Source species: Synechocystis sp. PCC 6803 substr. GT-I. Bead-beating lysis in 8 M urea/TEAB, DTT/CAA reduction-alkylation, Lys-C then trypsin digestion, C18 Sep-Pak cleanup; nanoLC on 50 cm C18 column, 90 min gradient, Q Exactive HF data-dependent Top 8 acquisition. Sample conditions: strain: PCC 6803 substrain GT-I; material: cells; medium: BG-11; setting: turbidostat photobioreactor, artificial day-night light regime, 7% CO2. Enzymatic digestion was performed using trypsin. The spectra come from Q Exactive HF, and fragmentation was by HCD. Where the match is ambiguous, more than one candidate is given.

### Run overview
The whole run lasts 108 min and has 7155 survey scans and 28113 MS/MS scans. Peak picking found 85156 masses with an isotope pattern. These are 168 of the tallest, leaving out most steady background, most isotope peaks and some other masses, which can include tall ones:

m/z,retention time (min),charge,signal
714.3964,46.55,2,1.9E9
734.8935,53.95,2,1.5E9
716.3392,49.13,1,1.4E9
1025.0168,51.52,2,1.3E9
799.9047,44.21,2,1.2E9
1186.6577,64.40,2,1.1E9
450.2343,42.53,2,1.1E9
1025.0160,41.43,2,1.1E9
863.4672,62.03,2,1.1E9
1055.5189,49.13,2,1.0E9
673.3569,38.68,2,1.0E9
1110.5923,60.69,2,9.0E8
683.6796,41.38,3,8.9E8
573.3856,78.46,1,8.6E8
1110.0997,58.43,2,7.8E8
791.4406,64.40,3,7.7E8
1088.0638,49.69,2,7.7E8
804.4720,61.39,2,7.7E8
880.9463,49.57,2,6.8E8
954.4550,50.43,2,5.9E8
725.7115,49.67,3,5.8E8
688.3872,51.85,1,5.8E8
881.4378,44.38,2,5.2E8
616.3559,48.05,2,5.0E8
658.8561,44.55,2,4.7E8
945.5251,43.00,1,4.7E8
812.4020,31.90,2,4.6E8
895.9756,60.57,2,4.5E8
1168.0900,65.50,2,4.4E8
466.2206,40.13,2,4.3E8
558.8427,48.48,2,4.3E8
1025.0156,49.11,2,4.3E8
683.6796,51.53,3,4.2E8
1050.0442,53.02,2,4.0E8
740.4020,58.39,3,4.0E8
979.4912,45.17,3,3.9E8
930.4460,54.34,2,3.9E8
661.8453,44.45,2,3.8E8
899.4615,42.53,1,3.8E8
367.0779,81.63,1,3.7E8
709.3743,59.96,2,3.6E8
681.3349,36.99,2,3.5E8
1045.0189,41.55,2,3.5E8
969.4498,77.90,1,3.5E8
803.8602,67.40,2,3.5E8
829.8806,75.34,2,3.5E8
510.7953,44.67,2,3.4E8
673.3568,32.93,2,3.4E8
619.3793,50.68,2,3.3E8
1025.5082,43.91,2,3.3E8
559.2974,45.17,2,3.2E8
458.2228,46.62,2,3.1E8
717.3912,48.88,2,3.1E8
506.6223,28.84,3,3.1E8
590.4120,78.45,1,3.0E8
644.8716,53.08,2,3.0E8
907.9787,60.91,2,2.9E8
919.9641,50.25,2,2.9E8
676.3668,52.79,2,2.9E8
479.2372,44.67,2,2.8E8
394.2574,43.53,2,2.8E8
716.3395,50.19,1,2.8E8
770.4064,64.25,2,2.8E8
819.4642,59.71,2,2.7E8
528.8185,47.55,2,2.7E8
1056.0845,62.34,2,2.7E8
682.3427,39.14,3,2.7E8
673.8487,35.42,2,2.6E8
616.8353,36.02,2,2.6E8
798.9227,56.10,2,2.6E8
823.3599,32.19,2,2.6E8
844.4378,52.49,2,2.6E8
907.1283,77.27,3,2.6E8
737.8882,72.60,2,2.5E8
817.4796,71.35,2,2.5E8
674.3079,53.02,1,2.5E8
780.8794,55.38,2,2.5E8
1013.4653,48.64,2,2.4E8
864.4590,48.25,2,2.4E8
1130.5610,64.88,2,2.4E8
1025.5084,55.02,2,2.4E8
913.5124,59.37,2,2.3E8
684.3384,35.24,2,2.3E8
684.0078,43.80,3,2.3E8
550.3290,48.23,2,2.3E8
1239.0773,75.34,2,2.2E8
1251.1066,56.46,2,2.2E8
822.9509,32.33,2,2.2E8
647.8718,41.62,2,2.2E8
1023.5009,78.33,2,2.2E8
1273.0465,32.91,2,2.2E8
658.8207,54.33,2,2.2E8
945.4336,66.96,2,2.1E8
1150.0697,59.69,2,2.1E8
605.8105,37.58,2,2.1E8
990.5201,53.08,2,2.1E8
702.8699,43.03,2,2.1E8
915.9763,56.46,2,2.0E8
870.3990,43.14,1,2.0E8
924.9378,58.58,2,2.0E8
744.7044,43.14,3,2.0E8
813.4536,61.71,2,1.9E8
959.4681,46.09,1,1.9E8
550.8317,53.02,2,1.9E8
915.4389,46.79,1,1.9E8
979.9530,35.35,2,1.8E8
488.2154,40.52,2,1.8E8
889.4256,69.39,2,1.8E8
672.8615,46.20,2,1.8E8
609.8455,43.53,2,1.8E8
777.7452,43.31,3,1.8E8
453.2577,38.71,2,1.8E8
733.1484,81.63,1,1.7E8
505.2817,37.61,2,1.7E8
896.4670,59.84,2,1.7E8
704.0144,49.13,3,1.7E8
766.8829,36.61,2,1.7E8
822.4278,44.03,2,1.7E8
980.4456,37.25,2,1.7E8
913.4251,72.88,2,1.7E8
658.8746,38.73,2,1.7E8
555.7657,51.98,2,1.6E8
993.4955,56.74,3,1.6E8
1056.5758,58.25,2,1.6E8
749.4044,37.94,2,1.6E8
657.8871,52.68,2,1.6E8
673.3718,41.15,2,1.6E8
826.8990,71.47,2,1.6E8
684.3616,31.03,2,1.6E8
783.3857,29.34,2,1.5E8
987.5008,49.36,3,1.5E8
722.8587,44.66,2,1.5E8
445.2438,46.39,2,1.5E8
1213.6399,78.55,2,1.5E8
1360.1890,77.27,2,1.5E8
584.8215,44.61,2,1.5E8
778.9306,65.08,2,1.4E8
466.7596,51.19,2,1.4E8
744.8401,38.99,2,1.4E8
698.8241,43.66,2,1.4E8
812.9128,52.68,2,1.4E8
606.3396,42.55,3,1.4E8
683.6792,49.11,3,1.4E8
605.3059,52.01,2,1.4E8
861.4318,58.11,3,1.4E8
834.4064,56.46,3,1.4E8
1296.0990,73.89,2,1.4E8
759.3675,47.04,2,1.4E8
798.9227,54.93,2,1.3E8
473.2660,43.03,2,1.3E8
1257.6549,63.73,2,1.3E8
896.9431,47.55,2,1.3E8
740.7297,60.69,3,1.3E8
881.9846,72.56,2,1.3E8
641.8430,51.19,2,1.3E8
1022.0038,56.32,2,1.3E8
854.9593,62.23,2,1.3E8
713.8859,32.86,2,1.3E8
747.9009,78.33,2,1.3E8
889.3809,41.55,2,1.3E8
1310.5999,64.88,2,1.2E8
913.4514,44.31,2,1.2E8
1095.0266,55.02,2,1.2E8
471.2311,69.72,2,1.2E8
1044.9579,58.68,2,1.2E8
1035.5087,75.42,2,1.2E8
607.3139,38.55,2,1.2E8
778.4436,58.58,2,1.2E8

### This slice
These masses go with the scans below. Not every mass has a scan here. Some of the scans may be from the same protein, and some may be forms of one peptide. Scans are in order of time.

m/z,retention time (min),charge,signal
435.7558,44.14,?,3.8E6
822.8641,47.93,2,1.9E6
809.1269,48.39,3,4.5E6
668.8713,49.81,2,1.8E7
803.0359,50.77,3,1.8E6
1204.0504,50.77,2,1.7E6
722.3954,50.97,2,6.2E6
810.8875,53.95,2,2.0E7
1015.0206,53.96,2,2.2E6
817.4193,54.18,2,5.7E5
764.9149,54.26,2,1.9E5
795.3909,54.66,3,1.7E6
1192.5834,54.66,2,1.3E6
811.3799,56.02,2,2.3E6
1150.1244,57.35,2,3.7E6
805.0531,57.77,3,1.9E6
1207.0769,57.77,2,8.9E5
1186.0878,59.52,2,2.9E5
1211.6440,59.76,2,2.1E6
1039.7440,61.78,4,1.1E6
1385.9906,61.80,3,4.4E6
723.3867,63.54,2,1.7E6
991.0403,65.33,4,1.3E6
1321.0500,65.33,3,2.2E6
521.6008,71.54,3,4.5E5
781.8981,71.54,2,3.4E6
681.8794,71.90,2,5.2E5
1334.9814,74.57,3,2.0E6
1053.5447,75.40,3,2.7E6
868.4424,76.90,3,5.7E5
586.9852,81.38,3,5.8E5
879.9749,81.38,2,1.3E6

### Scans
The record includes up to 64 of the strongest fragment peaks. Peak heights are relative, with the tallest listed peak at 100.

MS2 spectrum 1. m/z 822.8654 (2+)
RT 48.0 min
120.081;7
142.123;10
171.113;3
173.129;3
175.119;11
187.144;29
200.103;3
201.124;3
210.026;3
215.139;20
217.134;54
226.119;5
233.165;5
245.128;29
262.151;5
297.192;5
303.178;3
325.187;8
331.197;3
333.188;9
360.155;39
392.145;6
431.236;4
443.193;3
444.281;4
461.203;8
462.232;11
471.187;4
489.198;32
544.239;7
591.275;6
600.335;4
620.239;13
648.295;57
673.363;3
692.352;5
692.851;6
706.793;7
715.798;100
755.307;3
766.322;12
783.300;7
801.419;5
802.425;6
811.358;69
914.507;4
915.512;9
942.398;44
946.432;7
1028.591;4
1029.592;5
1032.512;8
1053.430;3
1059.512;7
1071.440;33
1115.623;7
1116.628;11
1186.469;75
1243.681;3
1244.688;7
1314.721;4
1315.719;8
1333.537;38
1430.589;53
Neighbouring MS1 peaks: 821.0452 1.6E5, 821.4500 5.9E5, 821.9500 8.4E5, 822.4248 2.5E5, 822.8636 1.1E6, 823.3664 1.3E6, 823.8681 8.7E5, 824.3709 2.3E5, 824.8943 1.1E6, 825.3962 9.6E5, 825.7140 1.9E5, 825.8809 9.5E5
Interpreted peaks:
- 175.119: y1
- 262.151: y2
- 333.188: y3
- 462.232: y4
- 591.275: y5
- 648.295: y6
- 811.358: y7
- 942.398: y8
- 1071.440: y9
- 1186.469: y10
- 1333.537: y11
- 1430.589: y12
- 715.798: y12++
- 766.322: y13++
- 215.139: b2
- 1053.430: y9-H2O
- 706.793: y12-H2O++
- 187.144: a2
- 217.134: internal PF-CO
- 245.128: internal PF
- 360.155: internal PFD
- 392.145: internal FDE
- 461.203: internal TPFD
- 489.198: internal PFDE
- 620.239: internal PFDEM
- 783.300: internal PFDEMY
- 120.081: immonium F
First choice: ITPFDEMYGEEASR 99%
From: DNA-directed RNA polymerase subunit beta (rpoB, P77965)
Probably co-isolated: ISQAQSLLQEIQQR, 2+, precursor 821.45. Ions: b2 201.124, y2 303.178, y3 431.236, y5 673.363, y6 801.419, y7 914.507

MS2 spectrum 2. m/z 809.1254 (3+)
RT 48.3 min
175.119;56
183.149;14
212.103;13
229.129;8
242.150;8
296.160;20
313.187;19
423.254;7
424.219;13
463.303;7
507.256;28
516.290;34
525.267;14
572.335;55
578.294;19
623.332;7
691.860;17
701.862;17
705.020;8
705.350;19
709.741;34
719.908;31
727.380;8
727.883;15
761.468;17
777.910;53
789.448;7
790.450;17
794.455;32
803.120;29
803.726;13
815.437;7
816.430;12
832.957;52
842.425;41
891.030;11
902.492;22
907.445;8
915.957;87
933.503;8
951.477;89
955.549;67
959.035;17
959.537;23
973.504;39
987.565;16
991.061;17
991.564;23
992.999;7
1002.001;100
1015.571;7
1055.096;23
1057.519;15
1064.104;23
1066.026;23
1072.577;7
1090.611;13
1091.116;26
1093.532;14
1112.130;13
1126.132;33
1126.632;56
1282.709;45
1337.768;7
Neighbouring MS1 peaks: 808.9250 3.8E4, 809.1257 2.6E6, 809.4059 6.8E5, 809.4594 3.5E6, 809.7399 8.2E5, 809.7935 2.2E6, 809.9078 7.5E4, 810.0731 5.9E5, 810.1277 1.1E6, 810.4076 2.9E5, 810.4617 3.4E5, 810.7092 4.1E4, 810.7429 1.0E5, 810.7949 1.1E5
Interpreted peaks:
- 175.119: y1
- 516.290: y5
- 815.437: y8
- 973.504: y10
- 1072.577: y11
- 1282.709: y13
- 719.908: y14++
- 832.957: y16++
- 761.468: b7
- 987.565: b9
- 572.335: b10++
- 891.030: b17++
- 955.549: b18++
- 991.061: b19++
- 1055.096: b20++
- 1090.611: b21++
- 1126.132: b22++
- 229.129: y2-NH3
- 902.492: y17-NH3++
- 959.035: y18-NH3++
- 1015.571: y19-NH3++
- 1064.104: y20-NH3++
- 1126.632: b10-NH3
- 803.120: p-H2O+++
- 959.537: y18-NH3++ iso1
- 991.564: b19++ iso1
- 1091.116: b21++ iso1
First choice: [-17.0265]-QAVPLLRPERPLVGTGLEAQAAR 99%
From: DNA-directed RNA polymerase subunit beta (rpoB, P77965)

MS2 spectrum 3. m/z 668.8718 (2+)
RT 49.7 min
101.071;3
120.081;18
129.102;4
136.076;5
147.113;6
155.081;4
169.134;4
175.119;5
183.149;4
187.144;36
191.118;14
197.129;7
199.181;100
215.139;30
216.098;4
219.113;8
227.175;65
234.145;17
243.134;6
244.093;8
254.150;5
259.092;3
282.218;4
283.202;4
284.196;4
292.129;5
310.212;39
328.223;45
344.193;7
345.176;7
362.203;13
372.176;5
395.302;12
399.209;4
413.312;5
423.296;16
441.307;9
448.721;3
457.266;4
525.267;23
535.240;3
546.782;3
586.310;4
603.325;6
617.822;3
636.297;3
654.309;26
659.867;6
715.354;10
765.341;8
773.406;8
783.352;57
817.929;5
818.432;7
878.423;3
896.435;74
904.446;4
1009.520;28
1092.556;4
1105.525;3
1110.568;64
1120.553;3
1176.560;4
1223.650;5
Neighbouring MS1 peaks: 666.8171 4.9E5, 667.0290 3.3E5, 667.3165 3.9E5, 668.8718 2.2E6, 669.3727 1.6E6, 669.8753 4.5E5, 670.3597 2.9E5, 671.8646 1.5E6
Interpreted peaks:
- 147.113: y1
- 234.145: y2
- 362.203: y3
- 525.267: y4
- 654.309: y5
- 783.352: y6
- 896.435: y7
- 448.721: y7++
- 1009.520: y8
- 1110.568: y9
- 1223.650: y10
- 227.175: b2
- 328.223: b3
- 441.307: b4
- 129.102: y1-H2O
- 344.193: y3-H2O
- 345.176: y3-NH3
- 636.297: y5-H2O
- 765.341: y6-H2O
- 878.423: y7-H2O
- 1092.556: y9-H2O
- 546.782: y9-H2O++
- 603.325: y10-H2O++
- 310.212: b3-H2O
- 423.296: b4-H2O
- 199.181: a2
- 413.312: a4
- 659.867: p-H2O++
- 187.144: internal LT-CO
- 197.129: internal LT-H2O
- 215.139: internal LT
- 216.098: internal QS
- 243.134: internal LE
- 259.092: internal EE
- 292.129: internal YQ
- 372.176: internal LEE
- 457.266: internal TLLE
- 535.240: internal LEEY
- 101.071: immonium Q
- 136.076: immonium Y
First choice: LLTLLEEYQSK 99%
From: Thylakoid-associated protein slr0729 (slr0729, P72673)

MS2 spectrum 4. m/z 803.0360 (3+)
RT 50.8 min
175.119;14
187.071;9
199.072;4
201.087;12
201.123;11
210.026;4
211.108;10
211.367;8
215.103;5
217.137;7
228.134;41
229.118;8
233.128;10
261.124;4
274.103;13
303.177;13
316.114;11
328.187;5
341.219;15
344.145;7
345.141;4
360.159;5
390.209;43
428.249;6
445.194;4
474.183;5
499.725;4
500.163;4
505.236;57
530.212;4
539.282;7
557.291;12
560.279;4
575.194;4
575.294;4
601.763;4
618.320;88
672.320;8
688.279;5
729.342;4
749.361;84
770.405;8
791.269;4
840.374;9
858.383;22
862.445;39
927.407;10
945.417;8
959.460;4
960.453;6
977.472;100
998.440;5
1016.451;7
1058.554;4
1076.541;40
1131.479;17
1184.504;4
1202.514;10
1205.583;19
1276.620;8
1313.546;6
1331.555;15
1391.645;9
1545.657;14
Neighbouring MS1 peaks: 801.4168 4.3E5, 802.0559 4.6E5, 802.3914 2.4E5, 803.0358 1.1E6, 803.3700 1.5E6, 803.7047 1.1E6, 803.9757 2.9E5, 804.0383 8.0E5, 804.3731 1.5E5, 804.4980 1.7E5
Interpreted peaks:
- 175.119: y1
- 303.177: y2
- 390.209: y3
- 505.236: y4
- 618.320: y5
- 749.361: y6
- 862.445: y7
- 977.472: y8
- 1076.541: y9
- 1205.583: y10
- 1276.620: y11
- 1391.645: y12
- 228.134: b2
- 341.219: b3
- 428.249: b4
- 557.291: b5
- 672.320: b6
- 729.342: b7
- 858.383: b8
- 945.417: b9
- 1016.451: b10
- 1131.479: b11
- 1202.514: b12
- 1331.555: b13
- 1545.657: b15
- 959.460: y8-H2O
- 960.453: y8-NH3
- 211.108: b2-NH3
- 539.282: b5-H2O
- 840.374: b8-H2O
- 927.407: b9-H2O
- 998.440: b10-H2O
- 1184.504: b12-H2O
- 1313.546: b13-H2O
- 187.071: internal GE
- 201.087: internal AE
- 201.123: internal LS
- 215.103: internal VD
- 229.118: internal EV
- 274.103: internal GES
- 316.114: internal DAE
- 328.187: internal VDL
- 344.145: internal EVD
- 345.141: internal GESA
- 360.159: internal DLM
- 445.194: internal LSED
First choice: VQLSEDGESADAEVDLMIDSQR 99%
From: DNA-directed RNA polymerase subunit beta (rpoB, P77965)

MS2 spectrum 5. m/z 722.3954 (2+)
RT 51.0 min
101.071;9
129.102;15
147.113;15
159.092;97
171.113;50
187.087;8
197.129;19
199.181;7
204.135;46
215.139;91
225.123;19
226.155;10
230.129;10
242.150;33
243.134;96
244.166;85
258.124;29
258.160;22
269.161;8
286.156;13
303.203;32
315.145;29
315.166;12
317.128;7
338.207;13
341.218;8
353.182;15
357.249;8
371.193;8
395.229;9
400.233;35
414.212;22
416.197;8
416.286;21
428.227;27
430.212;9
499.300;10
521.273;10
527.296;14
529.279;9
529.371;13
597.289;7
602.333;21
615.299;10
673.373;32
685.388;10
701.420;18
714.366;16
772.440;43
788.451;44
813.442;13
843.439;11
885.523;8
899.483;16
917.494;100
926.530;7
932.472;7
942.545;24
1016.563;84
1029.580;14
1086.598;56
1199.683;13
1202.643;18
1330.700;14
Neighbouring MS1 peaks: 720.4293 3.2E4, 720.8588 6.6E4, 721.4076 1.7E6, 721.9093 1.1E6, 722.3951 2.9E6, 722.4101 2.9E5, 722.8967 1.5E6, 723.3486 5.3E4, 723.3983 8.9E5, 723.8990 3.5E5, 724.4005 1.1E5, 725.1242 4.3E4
Interpreted peaks:
- 147.113: y1
- 204.135: y2
- 303.203: y3
- 416.286: y4
- 529.371: y5
- 701.420: y7
- 788.451: y8
- 917.494: y9
- 1016.563: y10
- 1202.643: y11
- 1330.700: y13
- 171.113: b2
- 242.150: b3
- 428.227: b4
- 527.296: b5
- 129.102: y1-H2O
- 899.483: y9-H2O
- 400.233: a4
- 499.300: a5
- 230.129: internal AW-CO
- 258.124: internal AW
- 258.160: internal WV-CO
- 286.156: internal WV
- 315.145: internal GAW
- 414.212: internal GAWV
- 159.092: immonium W
First choice: IGAWVESGDILVGK 99%
From: DNA-directed RNA polymerase subunit beta (rpoB, P77965)
Probably co-isolated: ELQFLQGAIEAPK, 2+, precursor 722.40. Ions: b2 243.134, y2 244.166, b3 371.193, y7 685.388, y8 813.442, y9 926.530

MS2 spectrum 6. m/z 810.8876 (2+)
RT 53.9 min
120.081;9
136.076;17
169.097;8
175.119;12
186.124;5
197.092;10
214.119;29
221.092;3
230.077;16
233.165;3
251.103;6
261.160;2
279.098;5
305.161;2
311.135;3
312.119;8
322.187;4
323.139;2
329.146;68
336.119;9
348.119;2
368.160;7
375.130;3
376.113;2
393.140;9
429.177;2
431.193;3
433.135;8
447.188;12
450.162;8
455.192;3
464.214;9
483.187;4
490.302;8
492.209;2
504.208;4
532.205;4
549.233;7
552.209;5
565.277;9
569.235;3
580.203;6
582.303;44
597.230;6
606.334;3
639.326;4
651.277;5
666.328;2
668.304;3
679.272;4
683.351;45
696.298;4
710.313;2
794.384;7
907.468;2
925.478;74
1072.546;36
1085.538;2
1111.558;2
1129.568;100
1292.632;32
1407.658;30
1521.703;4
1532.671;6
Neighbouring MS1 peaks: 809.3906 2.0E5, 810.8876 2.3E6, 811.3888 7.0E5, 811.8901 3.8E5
Interpreted peaks:
- 175.119: y1
- 322.187: y2
- 582.303: y4
- 683.351: y5
- 925.478: y7
- 1072.546: y8
- 1129.568: y9
- 1292.632: y10
- 1407.658: y11
- 1521.703: y12
- 214.119: b2
- 329.146: b3
- 492.209: b4
- 549.233: b5
- 696.298: b6
- 305.161: y2-NH3
- 666.328: y5-NH3
- 794.384: y6-H2O
- 907.468: y7-H2O
- 1111.558: y9-H2O
- 197.092: b2-NH3
- 311.135: b3-H2O
- 312.119: b3-NH3
- 532.205: b5-NH3
- 679.272: b6-NH3
- 186.124: a2
- 464.214: a4
- 668.304: a6
- 221.092: internal YG
- 230.077: internal ND
- 233.165: internal FI-CO
- 251.103: internal DY-CO
- 261.160: internal FI
- 279.098: internal DY
- 336.119: internal DYG
- 368.160: internal YGF
- 393.140: internal NDY
- 450.162: internal NDYG
- 483.187: internal DYGF
- 120.081: immonium F
- 136.076: immonium Y
First choice: VNDYGFIETPYFR 99%
From: DNA-directed RNA polymerase subunit beta (rpoB, P77965)

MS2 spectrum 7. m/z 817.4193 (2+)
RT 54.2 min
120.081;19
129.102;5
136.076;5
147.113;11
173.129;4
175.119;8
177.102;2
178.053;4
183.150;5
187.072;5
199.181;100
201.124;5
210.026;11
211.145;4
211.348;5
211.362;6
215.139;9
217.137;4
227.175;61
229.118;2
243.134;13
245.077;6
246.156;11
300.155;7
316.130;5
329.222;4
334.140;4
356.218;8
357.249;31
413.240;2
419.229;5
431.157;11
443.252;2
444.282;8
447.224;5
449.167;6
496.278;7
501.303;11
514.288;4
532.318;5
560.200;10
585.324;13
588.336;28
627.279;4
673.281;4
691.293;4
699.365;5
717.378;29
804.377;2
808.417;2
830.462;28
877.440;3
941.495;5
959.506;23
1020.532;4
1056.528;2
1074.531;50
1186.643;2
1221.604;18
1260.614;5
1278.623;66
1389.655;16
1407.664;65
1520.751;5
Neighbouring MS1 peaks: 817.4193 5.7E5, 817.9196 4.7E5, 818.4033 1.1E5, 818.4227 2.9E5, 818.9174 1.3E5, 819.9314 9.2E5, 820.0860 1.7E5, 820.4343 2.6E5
Interpreted peaks:
- 147.113: y1
- 357.249: y3
- 444.282: y4
- 501.303: y5
- 588.336: y6
- 717.378: y7
- 830.462: y8
- 959.506: y9
- 1074.531: y10
- 1221.604: y11
- 1278.623: y12
- 1407.664: y13
- 1520.751: y14
- 227.175: b2
- 356.218: b3
- 413.240: b4
- 804.377: b7
- 129.102: y1-H2O
- 699.365: y7-H2O
- 941.495: y9-H2O
- 1056.528: y10-H2O
- 1260.614: y12-H2O
- 1389.655: y13-H2O
- 199.181: a2
- 808.417: p-H2O++
- 183.150: internal PL-CO
- 187.072: internal EG
- 211.145: internal PL
- 215.139: internal LE-CO
- 243.134: internal LE
- 245.077: internal DE
- 300.155: internal LEG
- 316.130: internal EGF-H2O
- 334.140: internal EGF
- 447.224: internal LEGF
- 449.167: internal EGFD
- 120.081: immonium F
First choice: LLEGFDELESGSPLK 99%
From: Sll1882 protein (sll1882, P74123)

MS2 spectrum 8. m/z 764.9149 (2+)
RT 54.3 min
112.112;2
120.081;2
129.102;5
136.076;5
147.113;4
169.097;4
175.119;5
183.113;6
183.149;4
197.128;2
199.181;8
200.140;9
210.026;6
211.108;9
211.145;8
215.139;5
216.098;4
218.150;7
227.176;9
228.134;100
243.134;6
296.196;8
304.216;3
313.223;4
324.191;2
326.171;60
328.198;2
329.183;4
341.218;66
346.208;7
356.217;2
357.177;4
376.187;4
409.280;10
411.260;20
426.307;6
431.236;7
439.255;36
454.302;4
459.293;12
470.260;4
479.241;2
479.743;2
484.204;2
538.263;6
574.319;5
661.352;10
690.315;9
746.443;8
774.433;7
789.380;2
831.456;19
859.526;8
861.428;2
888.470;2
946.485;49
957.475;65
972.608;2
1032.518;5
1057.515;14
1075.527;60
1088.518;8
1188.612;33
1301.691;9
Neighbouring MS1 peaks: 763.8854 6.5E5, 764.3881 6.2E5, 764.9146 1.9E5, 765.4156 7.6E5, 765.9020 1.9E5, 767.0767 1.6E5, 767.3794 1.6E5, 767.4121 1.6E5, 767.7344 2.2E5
Interpreted peaks:
- 147.113: y1
- 218.150: y2
- 346.208: y3
- 459.293: y4
- 574.319: y5
- 661.352: y6
- 774.433: y7
- 831.456: y8
- 946.485: y9
- 1075.527: y10
- 538.263: y10++
- 1188.612: y11
- 1301.691: y12
- 228.134: b2
- 341.218: b3
- 454.302: b4
- 129.102: y1-H2O
- 328.198: y3-H2O
- 329.183: y3-NH3
- 1057.515: y10-H2O
- 211.108: b2-NH3
- 324.191: b3-NH3
- 200.140: a2
- 313.223: a3
- 426.307: a4
- 199.181: internal LL-CO
- 215.139: internal LE-CO
- 227.176: internal LL
- 243.134: internal LE
- 356.217: internal LLE
- 357.177: internal DLQ
- 470.260: internal NLLE
First choice: LNLLEN[+0.9840]GLSDLQAK 99%
From: Slr1959 protein (slr1959, P74097)

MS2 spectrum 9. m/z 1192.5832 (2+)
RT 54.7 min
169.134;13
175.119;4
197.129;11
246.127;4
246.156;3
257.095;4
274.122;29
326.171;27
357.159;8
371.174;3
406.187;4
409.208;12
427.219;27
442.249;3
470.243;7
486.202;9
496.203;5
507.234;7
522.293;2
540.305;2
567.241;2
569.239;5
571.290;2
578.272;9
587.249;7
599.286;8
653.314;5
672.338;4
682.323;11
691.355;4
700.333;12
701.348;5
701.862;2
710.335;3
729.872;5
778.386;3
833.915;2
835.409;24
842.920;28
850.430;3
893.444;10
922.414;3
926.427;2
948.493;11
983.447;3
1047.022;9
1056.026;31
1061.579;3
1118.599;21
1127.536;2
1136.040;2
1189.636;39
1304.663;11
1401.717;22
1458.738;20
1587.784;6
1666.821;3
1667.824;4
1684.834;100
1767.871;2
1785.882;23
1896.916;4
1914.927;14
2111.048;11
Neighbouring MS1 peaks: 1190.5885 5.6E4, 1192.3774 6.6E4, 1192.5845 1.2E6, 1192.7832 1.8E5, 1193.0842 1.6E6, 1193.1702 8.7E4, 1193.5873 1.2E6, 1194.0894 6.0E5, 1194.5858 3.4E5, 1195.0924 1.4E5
Interpreted peaks:
- 175.119: y1
- 246.156: y2
- 406.187: y3
- 507.234: y4
- 578.272: y5
- 691.355: y6
- 778.386: y7
- 835.409: y8
- 948.493: y9
- 1061.579: y10
- 1118.599: y11
- 1189.636: y12
- 1304.663: y13
- 1401.717: y14
- 1458.738: y15
- 729.872: y15++
- 1587.784: y16
- 1684.834: y17
- 842.920: y17++
- 1785.882: y18
- 893.444: y18++
- 1914.927: y19
- 2111.048: y21
- 1056.026: y21++
- 1136.040: y22++
- 274.122: b2
- 371.174: b3
- 470.243: b4
- 599.286: b5
- 700.333: b6
- 926.427: b8
- 983.447: b9
- 1666.821: y17-H2O
- 833.915: y17-H2O++
- 1767.871: y18-H2O
- 1896.916: y19-H2O
- 1047.022: y21-H2O++
- 1127.536: y22-NH3++
- 682.323: b6-H2O
- 246.127: a2
- 442.249: a4
- 571.290: a5
- 672.338: a6
- 169.134: internal PV-CO
- 197.129: internal PV
- 326.171: internal PVE
- 357.159: internal C[+57.0215]PV
- 427.219: internal PVET
- 486.202: internal C[+57.0215]PVE
- 496.203: internal PEGPN[+0.9840]
- 567.241: internal PEGPN[+0.9840]A
- 653.314: internal PVETPE
- 1667.824: y17-H2O iso1
First choice: IC[+57.0215]PVETPEGPN[+0.9840]AGLIGSLATC[+57.0215]AR 99%
From: DNA-directed RNA polymerase subunit beta (rpoB, P77965)

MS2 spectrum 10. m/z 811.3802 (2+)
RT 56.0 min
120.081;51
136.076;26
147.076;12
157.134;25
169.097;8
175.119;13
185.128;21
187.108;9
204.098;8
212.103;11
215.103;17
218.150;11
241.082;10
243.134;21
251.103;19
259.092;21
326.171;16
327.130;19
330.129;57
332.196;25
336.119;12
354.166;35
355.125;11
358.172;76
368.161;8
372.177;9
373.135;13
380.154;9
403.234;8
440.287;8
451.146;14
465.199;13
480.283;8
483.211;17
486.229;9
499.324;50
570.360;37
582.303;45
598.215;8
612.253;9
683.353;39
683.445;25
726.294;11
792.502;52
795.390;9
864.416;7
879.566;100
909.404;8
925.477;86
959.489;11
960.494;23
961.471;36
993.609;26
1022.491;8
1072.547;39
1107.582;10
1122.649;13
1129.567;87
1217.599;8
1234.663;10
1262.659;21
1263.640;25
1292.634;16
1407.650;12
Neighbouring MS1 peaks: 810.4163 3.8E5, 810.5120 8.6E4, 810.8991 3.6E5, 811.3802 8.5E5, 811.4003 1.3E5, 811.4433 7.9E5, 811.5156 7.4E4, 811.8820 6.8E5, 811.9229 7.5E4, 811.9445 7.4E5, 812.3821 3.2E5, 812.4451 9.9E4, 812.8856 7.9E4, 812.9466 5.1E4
Against scan 6, this peptide measures about 0.99 Da heavier. Recurring here: scan 6's y1, y4, y5, y7, y8, y9, y10 and y11. Moved by the same mass: that scan's b2 to 215.103, b3 to 330.129.
Interpreted peaks:
- 175.119: y1
- 582.303: y4
- 683.353: y5
- 925.477: y7
- 1072.547: y8
- 1129.567: y9
- 1292.634: y10
- 1407.650: y11
- 215.103: b2
- 330.129: b3
- 187.108: a2
- 336.119: internal DYG
- 368.161: internal YGF
- 451.146: internal N[+0.9840]DYG
- 120.081: immonium F
- 136.076: immonium Y
First choice: VN[+0.9840]DYGFIETPYFR 98%
From: DNA-directed RNA polymerase subunit beta (rpoB, P77965)

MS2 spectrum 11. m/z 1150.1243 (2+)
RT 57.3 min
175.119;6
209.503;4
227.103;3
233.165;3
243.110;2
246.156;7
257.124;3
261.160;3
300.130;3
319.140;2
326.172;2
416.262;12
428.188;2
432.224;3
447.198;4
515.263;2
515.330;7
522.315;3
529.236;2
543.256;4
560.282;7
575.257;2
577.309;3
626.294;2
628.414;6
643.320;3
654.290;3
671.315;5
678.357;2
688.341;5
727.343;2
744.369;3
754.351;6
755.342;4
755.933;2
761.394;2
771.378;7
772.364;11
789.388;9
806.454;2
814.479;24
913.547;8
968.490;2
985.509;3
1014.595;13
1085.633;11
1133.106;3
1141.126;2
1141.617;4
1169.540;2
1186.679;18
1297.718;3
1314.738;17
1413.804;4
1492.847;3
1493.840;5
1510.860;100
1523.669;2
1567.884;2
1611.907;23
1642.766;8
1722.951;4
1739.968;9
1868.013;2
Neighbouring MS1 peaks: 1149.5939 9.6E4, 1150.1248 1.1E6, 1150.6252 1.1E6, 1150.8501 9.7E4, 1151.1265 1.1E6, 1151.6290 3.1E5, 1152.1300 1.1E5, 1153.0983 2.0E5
Interpreted peaks:
- 175.119: y1
- 246.156: y2
- 416.262: y4
- 515.330: y5
- 628.414: y6
- 814.479: y8
- 913.547: y9
- 1014.595: y10
- 1085.633: y11
- 1186.679: y12
- 1314.738: y13
- 1413.804: y14
- 1510.860: y15
- 755.933: y15++
- 1611.907: y16
- 806.454: y16++
- 1739.968: y17
- 1868.013: y18
- 261.160: b2
- 432.224: b4
- 560.282: b5
- 688.341: b6
- 789.388: b7
- 985.509: b9
- 1297.718: y13-NH3
- 1492.847: y15-H2O
- 1493.840: y15-NH3
- 1722.951: y17-NH3
- 543.256: b5-NH3
- 671.315: b6-NH3
- 771.378: b7-H2O
- 772.364: b7-NH3
- 968.490: b9-NH3
- 233.165: a2
- 761.394: a7
- 1141.126: p-H2O++
- 1141.617: p-NH3++
- 243.110: internal NQ
- 257.124: internal QQ
- 300.130: internal GNQ
- 319.140: internal FGN
- 428.188: internal GNQQ
- 447.198: internal FGNQ
First choice: LFGNQQTPVQTATVGEIVGLAR 99%
From: Elongation factor G-like protein (sll0830, Q55421)

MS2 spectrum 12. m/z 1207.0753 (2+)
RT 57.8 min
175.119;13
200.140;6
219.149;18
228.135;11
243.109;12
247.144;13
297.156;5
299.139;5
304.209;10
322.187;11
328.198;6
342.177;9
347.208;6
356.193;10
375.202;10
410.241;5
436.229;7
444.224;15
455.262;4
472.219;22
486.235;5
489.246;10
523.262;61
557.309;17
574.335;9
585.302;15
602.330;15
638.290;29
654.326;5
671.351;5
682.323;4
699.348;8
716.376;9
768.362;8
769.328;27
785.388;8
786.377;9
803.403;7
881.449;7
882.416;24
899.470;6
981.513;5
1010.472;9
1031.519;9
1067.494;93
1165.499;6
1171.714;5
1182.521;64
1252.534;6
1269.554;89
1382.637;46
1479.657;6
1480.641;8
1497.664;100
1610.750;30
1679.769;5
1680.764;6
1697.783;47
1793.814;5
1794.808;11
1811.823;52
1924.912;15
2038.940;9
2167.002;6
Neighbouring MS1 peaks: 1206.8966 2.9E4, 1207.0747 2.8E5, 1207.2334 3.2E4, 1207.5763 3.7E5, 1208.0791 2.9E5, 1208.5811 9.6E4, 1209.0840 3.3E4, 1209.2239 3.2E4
Interpreted peaks:
- 175.119: y1
- 322.187: y2
- 436.229: y3
- 523.262: y4
- 638.290: y5
- 769.328: y6
- 882.416: y7
- 1010.472: y8
- 1067.494: y9
- 1182.521: y10
- 1269.554: y11
- 1382.637: y12
- 1497.664: y13
- 1610.750: y14
- 1697.783: y15
- 1811.823: y16
- 1924.912: y17
- 2038.940: y18
- 2167.002: y20
- 247.144: b2
- 375.202: b4
- 489.246: b5
- 602.330: b6
- 716.376: b7
- 803.403: b8
- 1031.519: b10
- 1165.499: y10-NH3
- 1252.534: y11-NH3
- 1479.657: y13-H2O
- 1480.641: y13-NH3
- 1679.769: y15-H2O
- 1680.764: y15-NH3
- 1793.814: y16-H2O
- 1794.808: y16-NH3
- 472.219: b5-NH3
- 585.302: b6-NH3
- 699.348: b7-NH3
- 785.388: b8-H2O
- 786.377: b8-NH3
- 899.470: b9-NH3
- 219.149: a2
- 347.208: a4
- 574.335: a6
- 200.140: internal NL-CO
- 228.135: internal NL
- 243.109: internal GAN
- 342.177: internal NLN
- 356.193: internal GANL
First choice: FVGANLNSIDLSN[+0.9840]GQLMDSNFR 99%
From: Slr0719 protein (slr0719, Q55201)

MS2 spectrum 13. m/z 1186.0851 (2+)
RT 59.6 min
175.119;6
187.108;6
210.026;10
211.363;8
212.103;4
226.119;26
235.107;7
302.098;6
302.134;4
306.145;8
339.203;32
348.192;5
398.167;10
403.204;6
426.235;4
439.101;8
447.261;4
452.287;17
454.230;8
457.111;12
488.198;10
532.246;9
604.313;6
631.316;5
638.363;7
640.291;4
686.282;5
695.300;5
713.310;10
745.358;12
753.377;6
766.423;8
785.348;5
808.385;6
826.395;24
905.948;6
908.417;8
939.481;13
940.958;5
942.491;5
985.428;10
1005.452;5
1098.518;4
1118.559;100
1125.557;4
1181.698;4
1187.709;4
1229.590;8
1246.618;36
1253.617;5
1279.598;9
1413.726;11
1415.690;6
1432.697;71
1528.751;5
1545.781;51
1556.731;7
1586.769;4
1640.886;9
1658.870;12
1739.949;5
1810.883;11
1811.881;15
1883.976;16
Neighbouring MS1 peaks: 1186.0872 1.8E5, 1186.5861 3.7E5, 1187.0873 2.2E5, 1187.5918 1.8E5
Interpreted peaks:
- 175.119: y1
- 403.204: y3
- 532.246: y4
- 631.316: y5
- 745.358: y6
- 908.417: y7
- 1118.559: y9
- 1246.618: y10
- 1432.697: y11
- 1545.781: y12
- 1658.870: y13
- 1883.976: y15
- 942.491: y15++
- 187.108: b2
- 302.134: b3
- 488.198: b5
- 713.310: b7
- 826.395: b8
- 939.481: b9
- 1125.557: b10
- 1253.617: b11
- 1229.590: y10-NH3
- 1528.751: y12-NH3
- 695.300: b7-H2O
- 808.385: b8-H2O
- 226.119: internal PQ
- 302.098: internal DAD
- 339.203: internal PQI
- 452.287: internal PQII
- 454.230: internal DPQI
- 638.363: internal PQIIW
- 766.423: internal PQIIWQ
First choice: SVDADPQIIWQPLYNVENNR 99%
From: Slr0719 protein (slr0719, Q55201)

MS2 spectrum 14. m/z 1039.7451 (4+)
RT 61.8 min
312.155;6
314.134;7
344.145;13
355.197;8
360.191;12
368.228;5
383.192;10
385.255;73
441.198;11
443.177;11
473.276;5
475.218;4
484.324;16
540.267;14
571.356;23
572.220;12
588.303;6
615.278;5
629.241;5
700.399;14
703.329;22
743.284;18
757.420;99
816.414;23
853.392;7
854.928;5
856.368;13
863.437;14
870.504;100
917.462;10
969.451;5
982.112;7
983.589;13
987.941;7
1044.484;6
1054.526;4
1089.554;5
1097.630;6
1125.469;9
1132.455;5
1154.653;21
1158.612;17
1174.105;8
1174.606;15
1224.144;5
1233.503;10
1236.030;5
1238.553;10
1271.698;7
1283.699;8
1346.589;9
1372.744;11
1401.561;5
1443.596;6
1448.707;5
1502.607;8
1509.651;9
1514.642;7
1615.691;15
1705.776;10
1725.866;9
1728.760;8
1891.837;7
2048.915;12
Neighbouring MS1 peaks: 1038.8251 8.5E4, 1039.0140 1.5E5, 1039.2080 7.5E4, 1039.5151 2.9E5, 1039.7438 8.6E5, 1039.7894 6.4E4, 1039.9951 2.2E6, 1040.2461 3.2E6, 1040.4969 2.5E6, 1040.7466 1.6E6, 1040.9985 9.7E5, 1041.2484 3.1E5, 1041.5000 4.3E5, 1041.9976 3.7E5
Interpreted peaks:
- 385.255: y3
- 484.324: y4
- 571.356: y5
- 700.399: y6
- 757.420: y7
- 870.504: y8
- 983.589: y9
- 1097.630: y10
- 1154.653: y11
- 1283.699: y12
- 1725.866: y16
- 863.437: y16++
- 1054.526: y20++
- 344.145: b3
- 441.198: b4
- 540.267: b5
- 703.329: b6
- 816.414: b7
- 917.462: b8
- 2048.915: b18
- 368.228: y3-NH3
- 854.928: y16-NH3++
- 312.155: internal DPV
- 314.134: internal PTD
- 360.191: internal PVY
- 383.192: internal PGDI
- 443.177: internal PTDE
- 473.276: internal PVYL
- 475.218: internal DPVY
- 572.220: internal PTDEE
- 629.241: internal PTDEEG
First choice: DLDPVYLTADEEDDMRVAPGDIPTDEEGNIIGESVPIR 90%
From: DNA-directed RNA polymerase subunit beta (rpoB, P77965)

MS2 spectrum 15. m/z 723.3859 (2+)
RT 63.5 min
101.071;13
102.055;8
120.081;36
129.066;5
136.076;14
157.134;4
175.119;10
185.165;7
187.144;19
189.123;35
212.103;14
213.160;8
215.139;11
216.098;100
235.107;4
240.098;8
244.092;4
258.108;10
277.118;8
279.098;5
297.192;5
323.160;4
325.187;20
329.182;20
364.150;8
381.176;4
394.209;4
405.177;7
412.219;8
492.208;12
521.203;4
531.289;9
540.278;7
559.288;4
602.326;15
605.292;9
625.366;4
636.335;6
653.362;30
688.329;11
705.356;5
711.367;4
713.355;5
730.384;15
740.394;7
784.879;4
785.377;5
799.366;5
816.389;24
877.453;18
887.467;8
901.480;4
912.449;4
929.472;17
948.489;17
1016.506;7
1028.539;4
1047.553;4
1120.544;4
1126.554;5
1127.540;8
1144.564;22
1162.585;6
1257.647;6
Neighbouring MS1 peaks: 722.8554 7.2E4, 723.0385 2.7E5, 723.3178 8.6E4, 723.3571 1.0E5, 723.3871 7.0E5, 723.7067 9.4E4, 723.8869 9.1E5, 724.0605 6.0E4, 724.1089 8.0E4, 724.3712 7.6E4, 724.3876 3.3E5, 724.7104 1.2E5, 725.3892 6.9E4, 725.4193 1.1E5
Interpreted peaks:
- 189.123: y2
- 216.098: b2
- 329.182: b3
- 540.278: b5
- 653.362: b6
- 740.394: b7
- 887.467: b8
- 1016.506: b9
- 1144.564: b10
- 1257.647: b11
- 636.335: b6-NH3
- 1126.554: b10-H2O
- 1127.540: b10-NH3
- 625.366: a6
- 185.165: internal IV-CO
- 212.103: internal PN
- 213.160: internal IV
- 235.107: internal SF
- 240.098: internal EQ-H2O
- 258.108: internal EQ
- 277.118: internal FE
- 325.187: internal NIP
- 364.150: internal SFE
- 405.177: internal FEQ
- 412.219: internal PNIS
- 492.208: internal SFEQ
- 559.288: internal PNISF
- 688.329: internal PNISFE
- 101.071: immonium Q
- 102.055: immonium E
- 120.081: immonium F
First choice: TNIPNISFEQIVA 99%
From: Ssr1768 protein (ssr1768, P72917)

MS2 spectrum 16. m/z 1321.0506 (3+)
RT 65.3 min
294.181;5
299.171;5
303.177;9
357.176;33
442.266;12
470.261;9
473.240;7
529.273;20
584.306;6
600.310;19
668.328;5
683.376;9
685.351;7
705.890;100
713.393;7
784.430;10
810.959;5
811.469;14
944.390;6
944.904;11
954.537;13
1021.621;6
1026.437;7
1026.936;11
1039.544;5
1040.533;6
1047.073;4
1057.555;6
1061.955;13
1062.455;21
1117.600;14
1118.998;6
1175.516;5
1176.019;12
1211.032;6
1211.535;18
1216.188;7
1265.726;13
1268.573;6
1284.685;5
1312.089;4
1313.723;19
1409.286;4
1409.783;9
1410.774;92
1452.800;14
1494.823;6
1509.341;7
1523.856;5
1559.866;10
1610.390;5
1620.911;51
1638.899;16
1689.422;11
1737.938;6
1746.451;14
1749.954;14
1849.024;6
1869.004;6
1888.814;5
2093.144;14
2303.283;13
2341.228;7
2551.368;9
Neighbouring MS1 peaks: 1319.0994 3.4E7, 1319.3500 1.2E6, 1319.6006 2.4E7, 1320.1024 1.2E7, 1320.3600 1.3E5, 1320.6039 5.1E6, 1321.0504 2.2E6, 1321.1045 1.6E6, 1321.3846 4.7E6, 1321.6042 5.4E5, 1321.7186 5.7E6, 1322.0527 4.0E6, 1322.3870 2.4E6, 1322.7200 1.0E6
Interpreted peaks:
- 303.177: y2
- 529.273: y4
- 600.310: y5
- 713.393: y6
- 784.430: y7
- 954.537: y9
- 1117.600: y10
- 1313.723: y12
- 1410.774: y13
- 705.890: y13++
- 1523.856: y14
- 1620.911: y15
- 810.959: y15++
- 1749.954: y16
- 1849.024: y17
- 2093.144: y19
- 1047.073: y19++
- 2303.283: y21
- 1216.188: y22++
- 1265.726: y23++
- 1409.286: y26++
- 1452.800: y27++
- 1509.341: y28++
- 1559.866: y29++
- 1610.390: y30++
- 1638.899: y31++
- 1689.422: y32++
- 1746.451: y33++
- 357.176: b3
- 470.261: b4
- 584.306: b5
- 685.351: b6
- 1057.555: b10
- 1869.004: b18
- 2341.228: b22
- 2551.368: b24
- 1737.938: y33-NH3++
- 668.328: b6-NH3
- 1039.544: b10-H2O
- 1040.533: b10-NH3
- 442.266: a4
- 294.181: internal PPV
- 473.240: internal PFVE
- 683.376: internal PLPFVE
- 1409.783: y26++ iso1
First choice: LENINTGTTLSTADVKPLPFVEPLPPVYGLAIAPEQR 99%
From: Elongation factor G-like protein (sll0830, Q55421)

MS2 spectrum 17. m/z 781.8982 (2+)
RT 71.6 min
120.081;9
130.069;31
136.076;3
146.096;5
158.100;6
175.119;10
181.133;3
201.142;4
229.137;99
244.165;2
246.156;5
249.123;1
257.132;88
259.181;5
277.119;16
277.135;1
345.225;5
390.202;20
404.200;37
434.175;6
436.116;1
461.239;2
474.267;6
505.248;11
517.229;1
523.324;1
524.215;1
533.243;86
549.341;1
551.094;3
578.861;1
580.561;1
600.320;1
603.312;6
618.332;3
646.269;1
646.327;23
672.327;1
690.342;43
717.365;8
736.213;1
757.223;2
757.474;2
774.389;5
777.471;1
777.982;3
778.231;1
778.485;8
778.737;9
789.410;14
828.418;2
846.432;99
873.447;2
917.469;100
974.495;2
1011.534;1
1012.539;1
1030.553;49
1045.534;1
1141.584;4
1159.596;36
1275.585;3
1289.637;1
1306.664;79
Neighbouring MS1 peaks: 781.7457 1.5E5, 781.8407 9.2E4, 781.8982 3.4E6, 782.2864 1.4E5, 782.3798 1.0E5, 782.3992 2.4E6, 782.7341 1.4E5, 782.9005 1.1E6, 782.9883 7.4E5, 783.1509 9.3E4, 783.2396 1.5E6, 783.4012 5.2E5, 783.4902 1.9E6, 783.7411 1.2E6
Interpreted peaks:
- 175.119: y1
- 246.156: y2
- 345.225: y3
- 474.267: y4
- 603.312: y5
- 690.342: y6
- 789.410: y7
- 846.432: y8
- 917.469: y9
- 1030.553: y10
- 1159.596: y11
- 1306.664: y12
- 257.132: b2
- 404.200: b3
- 533.243: b4
- 646.327: b5
- 717.365: b6
- 774.389: b7
- 873.447: b8
- 672.327: y6-H2O
- 828.418: y8-H2O
- 1012.539: y10-H2O
- 1141.584: y11-H2O
- 1289.637: y12-NH3
- 229.137: a2
- 505.248: a4
- 618.332: a5
- 249.123: internal FE-CO
- 277.119: internal FE
- 390.202: internal FEL
- 461.239: internal FELA
- 120.081: immonium F
First choice: [+26.0157]-VMFELAGVSEEVAR 90%
From: Large ribosomal subunit protein uL16 (rplP, P73313)

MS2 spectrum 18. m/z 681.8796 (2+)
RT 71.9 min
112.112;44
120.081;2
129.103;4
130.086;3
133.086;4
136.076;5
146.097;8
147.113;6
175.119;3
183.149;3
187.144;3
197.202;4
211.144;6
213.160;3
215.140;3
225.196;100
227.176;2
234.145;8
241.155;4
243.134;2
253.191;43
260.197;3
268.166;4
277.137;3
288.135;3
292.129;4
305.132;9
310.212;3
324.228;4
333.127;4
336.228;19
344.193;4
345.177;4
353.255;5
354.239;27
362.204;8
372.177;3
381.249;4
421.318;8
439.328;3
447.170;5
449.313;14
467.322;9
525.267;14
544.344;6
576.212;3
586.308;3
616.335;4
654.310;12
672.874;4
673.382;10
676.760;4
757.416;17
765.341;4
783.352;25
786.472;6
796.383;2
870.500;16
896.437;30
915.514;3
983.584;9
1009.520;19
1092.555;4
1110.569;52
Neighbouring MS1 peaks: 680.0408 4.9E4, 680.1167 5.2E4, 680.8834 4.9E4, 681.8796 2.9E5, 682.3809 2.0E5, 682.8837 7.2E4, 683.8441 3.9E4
Compared with scan 3, the neutral mass is about 26.02 Da heavier. Shared peaks include that scan's y2, y3, y4, y5, y6, y7, y8 and y9. Moved by the same mass: that scan's b2 to 253.191, b3 to 354.239, b4 to 467.322.
Interpreted peaks:
- 147.113: y1
- 234.145: y2
- 362.204: y3
- 525.267: y4
- 654.310: y5
- 783.352: y6
- 896.437: y7
- 1009.520: y8
- 1110.569: y9
- 253.191: b2
- 354.239: b3
- 467.322: b4
- 129.103: y1-H2O
- 130.086: y1-NH3
- 344.193: y3-H2O
- 345.177: y3-NH3
- 765.341: y6-H2O
- 1092.555: y9-H2O
- 336.228: b3-H2O
- 449.313: b4-H2O
- 112.112: a1
- 225.196: a2
- 439.328: a4
- 672.874: p-H2O++
- 187.144: internal LT-CO
- 215.140: internal LT
- 227.176: internal LL
- 243.134: internal LE
- 292.129: internal YQ
- 372.177: internal LEE
- 136.076: immonium Y
First choice: [+26.0157]-LLTLLEEYQSK 70%
From: Thylakoid-associated protein slr0729 (slr0729, P72673), if the peptide is right

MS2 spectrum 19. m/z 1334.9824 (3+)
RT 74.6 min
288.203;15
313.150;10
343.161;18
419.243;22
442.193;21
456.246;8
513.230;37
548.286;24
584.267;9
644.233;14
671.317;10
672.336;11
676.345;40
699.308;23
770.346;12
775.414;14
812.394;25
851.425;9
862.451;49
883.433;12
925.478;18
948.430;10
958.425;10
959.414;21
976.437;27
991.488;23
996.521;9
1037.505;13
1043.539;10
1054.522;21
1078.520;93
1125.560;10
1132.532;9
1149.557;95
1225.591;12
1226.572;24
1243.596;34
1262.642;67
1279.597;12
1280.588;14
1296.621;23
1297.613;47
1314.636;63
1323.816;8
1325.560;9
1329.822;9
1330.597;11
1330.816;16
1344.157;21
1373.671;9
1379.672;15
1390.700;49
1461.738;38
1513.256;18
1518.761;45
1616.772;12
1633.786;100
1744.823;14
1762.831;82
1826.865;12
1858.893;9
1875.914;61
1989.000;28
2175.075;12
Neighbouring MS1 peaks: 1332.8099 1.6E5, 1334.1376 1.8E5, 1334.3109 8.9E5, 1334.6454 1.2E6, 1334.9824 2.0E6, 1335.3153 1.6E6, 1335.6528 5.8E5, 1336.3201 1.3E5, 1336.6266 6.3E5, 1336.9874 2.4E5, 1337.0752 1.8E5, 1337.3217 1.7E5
Interpreted peaks:
- 288.203: y2
- 419.243: y3
- 548.286: y4
- 676.345: y5
- 775.414: y6
- 862.451: y7
- 991.488: y8
- 1078.520: y9
- 1149.557: y10
- 1262.642: y11
- 1390.700: y12
- 1461.738: y13
- 1518.761: y14
- 1633.786: y15
- 1762.831: y16
- 1875.914: y17
- 1989.000: y18
- 2175.075: y19
- 1344.157: y24++
- 1379.672: y25++
- 1513.256: y28++
- 343.161: b3
- 456.246: b4
- 976.437: b9
- 1243.596: b12
- 1314.636: b13
- 1826.865: b18
- 1132.532: y10-NH3
- 1373.671: y12-NH3
- 1616.772: y15-NH3
- 1744.823: y16-H2O
- 1858.893: y17-NH3
- 672.336: b6-H2O
- 958.425: b9-H2O
- 959.414: b9-NH3
- 1225.591: b12-H2O
- 1226.572: b12-NH3
- 1296.621: b13-H2O
- 1297.613: b13-NH3
- 313.150: internal PSQ
- 442.193: internal PSQE
- 513.230: internal PSQEA
- 699.308: internal PSQEAW
First choice: VENLSFGDNPGLAPSQEAWLLEN[+0.9840]GAQLASESVQEMLR picked at isotope +2 90%
From: Slr0719 protein (slr0719, Q55201)

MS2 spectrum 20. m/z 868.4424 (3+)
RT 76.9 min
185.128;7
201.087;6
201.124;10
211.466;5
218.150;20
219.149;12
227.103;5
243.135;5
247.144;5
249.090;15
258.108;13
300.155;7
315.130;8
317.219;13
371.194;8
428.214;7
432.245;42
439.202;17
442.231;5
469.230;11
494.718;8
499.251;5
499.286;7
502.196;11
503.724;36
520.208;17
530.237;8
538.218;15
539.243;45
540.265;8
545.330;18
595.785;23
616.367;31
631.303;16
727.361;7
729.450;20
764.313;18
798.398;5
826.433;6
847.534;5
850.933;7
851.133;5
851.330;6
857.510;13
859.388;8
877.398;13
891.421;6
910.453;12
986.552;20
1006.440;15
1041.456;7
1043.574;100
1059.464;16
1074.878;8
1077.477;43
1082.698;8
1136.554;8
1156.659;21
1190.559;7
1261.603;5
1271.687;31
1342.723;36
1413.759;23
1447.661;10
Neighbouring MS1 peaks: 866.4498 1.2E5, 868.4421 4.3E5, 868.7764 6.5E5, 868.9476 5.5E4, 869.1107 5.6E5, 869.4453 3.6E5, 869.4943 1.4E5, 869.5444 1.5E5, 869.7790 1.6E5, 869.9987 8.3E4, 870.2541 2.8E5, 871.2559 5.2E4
Interpreted peaks:
- 218.150: y2
- 317.219: y3
- 432.245: y4
- 545.330: y5
- 616.367: y6
- 729.450: y7
- 857.510: y8
- 986.552: y9
- 1043.574: y10
- 1156.659: y11
- 1271.687: y12
- 1342.723: y13
- 1413.759: y14
- 249.090: b2
- 538.218: b5
- 764.313: b7
- 877.398: b8
- 1006.440: b9
- 1077.477: b10
- 1190.559: b11
- 1261.603: b12
- 1447.661: b14
- 201.124: y2-NH3
- 520.208: b5-H2O
- 859.388: b8-H2O
- 1059.464: b10-H2O
- 185.128: internal AL
- 201.087: internal EA
- 227.103: internal PE
- 243.135: internal EI
- 258.108: internal EQ
- 300.155: internal TTP
- 315.130: internal GEQ
- 371.194: internal EQI
- 428.214: internal IGEQ
- 442.231: internal EQIA
- 469.230: internal PEIE
- 540.265: internal PEIEA
First choice: M[+15.9949]TSTTPEIEALAADIGEQIAIDVAK 99%
From: Thylakoid-associated protein slr0729 (slr0729, P72673)

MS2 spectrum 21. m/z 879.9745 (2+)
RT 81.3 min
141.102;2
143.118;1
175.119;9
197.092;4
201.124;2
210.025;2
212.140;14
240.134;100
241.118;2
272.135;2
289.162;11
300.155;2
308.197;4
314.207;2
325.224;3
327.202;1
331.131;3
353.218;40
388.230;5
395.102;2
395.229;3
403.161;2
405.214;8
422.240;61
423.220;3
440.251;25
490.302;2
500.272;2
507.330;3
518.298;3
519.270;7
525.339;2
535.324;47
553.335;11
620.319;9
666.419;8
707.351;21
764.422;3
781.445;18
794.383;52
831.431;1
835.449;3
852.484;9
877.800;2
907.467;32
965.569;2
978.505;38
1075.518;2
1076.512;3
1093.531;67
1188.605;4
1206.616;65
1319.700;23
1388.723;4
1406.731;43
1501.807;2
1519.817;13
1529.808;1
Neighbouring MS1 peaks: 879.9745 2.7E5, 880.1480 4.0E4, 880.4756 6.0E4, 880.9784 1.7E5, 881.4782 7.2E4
Interpreted peaks:
- 175.119: y1
- 289.162: y2
- 388.230: y3
- 519.270: y4
- 620.319: y5
- 707.351: y6
- 794.383: y7
- 907.467: y8
- 978.505: y9
- 1093.531: y10
- 1206.616: y11
- 1319.700: y12
- 1406.731: y13
- 1519.817: y14
- 240.134: b2
- 353.218: b3
- 440.251: b4
- 553.335: b5
- 666.419: b6
- 781.445: b7
- 852.484: b8
- 965.569: b9
- 272.135: y2-NH3
- 1075.518: y10-H2O
- 1076.512: y10-NH3
- 1188.605: y11-H2O
- 1388.723: y13-H2O
- 1501.807: y14-H2O
- 422.240: b4-H2O
- 423.220: b4-NH3
- 535.324: b5-H2O
- 764.422: b7-NH3
- 835.449: b8-NH3
- 212.140: a2
- 325.224: a3
- 525.339: a5
- 201.124: internal IS
- 300.155: internal LDA
- 314.207: internal ISL
First choice: [+26.0157]-VNISLLDALSSTMVNR 85%
From: Thylakoid-associated protein slr0729 (slr0729, P72673)

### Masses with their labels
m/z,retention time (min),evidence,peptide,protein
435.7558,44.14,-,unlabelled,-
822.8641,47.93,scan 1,ITPFDEMYGEEASR,rpoB
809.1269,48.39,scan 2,[-17.0265]-QAVPLLRPERPLVGTGLEAQAAR,rpoB
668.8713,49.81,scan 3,LLTLLEEYQSK,slr0729
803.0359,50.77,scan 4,VQLSEDGESADAEVDLMIDSQR,rpoB
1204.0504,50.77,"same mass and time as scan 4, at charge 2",VQLSEDGESADAEVDLMIDSQR,rpoB
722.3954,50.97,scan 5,IGAWVESGDILVGK,rpoB
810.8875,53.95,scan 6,VNDYGFIETPYFR,rpoB
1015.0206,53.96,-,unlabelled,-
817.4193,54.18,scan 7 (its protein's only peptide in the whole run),LLEGFDELESGSPLK,Sll1882 protein (P74123) (rests on one peptide)
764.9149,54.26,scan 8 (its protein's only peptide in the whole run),LNLLEN[+0.9840]GLSDLQAK,Slr1959 protein (P74097) (rests on one peptide)
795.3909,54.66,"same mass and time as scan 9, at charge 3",IC[+57.0215]PVETPEGPN[+0.9840]AGLIGSLATC[+57.0215]AR,rpoB
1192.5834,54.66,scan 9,IC[+57.0215]PVETPEGPN[+0.9840]AGLIGSLATC[+57.0215]AR,rpoB
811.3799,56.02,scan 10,VN[+0.9840]DYGFIETPYFR,rpoB
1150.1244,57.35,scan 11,LFGNQQTPVQTATVGEIVGLAR,sll0830
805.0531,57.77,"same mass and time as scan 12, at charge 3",FVGANLNSIDLSN[+0.9840]GQLMDSNFR,Slr0719 protein (Q55201)
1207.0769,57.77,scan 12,FVGANLNSIDLSN[+0.9840]GQLMDSNFR,Slr0719 protein (Q55201)
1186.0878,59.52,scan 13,SVDADPQIIWQPLYNVENNR,Slr0719 protein (Q55201)
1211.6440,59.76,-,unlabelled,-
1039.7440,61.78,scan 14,DLDPVYLTADEEDDMRVAPGDIPTDEEGNIIGESVPIR,rpoB
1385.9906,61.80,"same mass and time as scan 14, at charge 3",DLDPVYLTADEEDDMRVAPGDIPTDEEGNIIGESVPIR,rpoB
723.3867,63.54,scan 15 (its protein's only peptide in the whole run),TNIPNISFEQIVA,Ssr1768 protein (P72917) (rests on one peptide)
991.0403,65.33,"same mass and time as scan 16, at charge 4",LENINTGTTLSTADVKPLPFVEPLPPVYGLAIAPEQR,sll0830
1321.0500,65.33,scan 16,LENINTGTTLSTADVKPLPFVEPLPPVYGLAIAPEQR,sll0830
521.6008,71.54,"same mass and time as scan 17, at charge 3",[+26.0157]-VMFELAGVSEEVAR,rplP
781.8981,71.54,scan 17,[+26.0157]-VMFELAGVSEEVAR,rplP
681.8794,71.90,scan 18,[+26.0157]-LLTLLEEYQSK (uncertain),"slr0729, if the peptide is right"
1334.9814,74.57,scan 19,VENLSFGDNPGLAPSQEAWLLEN[+0.9840]GAQLASESVQEMLR picked at isotope +2,Slr0719 protein (Q55201)
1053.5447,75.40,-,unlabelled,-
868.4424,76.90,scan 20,M[+15.9949]TSTTPEIEALAADIGEQIAIDVAK,slr0729
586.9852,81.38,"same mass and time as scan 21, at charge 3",[+26.0157]-VNISLLDALSSTMVNR,slr0729
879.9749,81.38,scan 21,[+26.0157]-VNISLLDALSSTMVNR,slr0729

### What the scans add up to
- Scans 1, 2, 4, 5, 6, 9, 10 and 14: 7 peptides of DNA-directed RNA polymerase subunit beta (rpoB, P77965). These scans cover residues 412-447, 456-493, 544-566, 729-742, 886-899 and 1059-1080 of its 1102 residues.
- Scans 3, 20 and 21: 3 peptides of Thylakoid-associated protein slr0729 (slr0729, P72673). These scans cover residues 1-25 and 73-99 of its 101 residues. Scan 18 may belong here too.
- Scans 11 and 16: 2 peptides of Elongation factor G-like protein (sll0830, Q55421). These scans cover residues 337-395 of its 669 residues.
- Scans 12, 13 and 19: 3 peptides of Slr0719 protein (slr0719, Q55201). These scans cover residues 193-212, 257-278 and 352-388 of its 388 residues.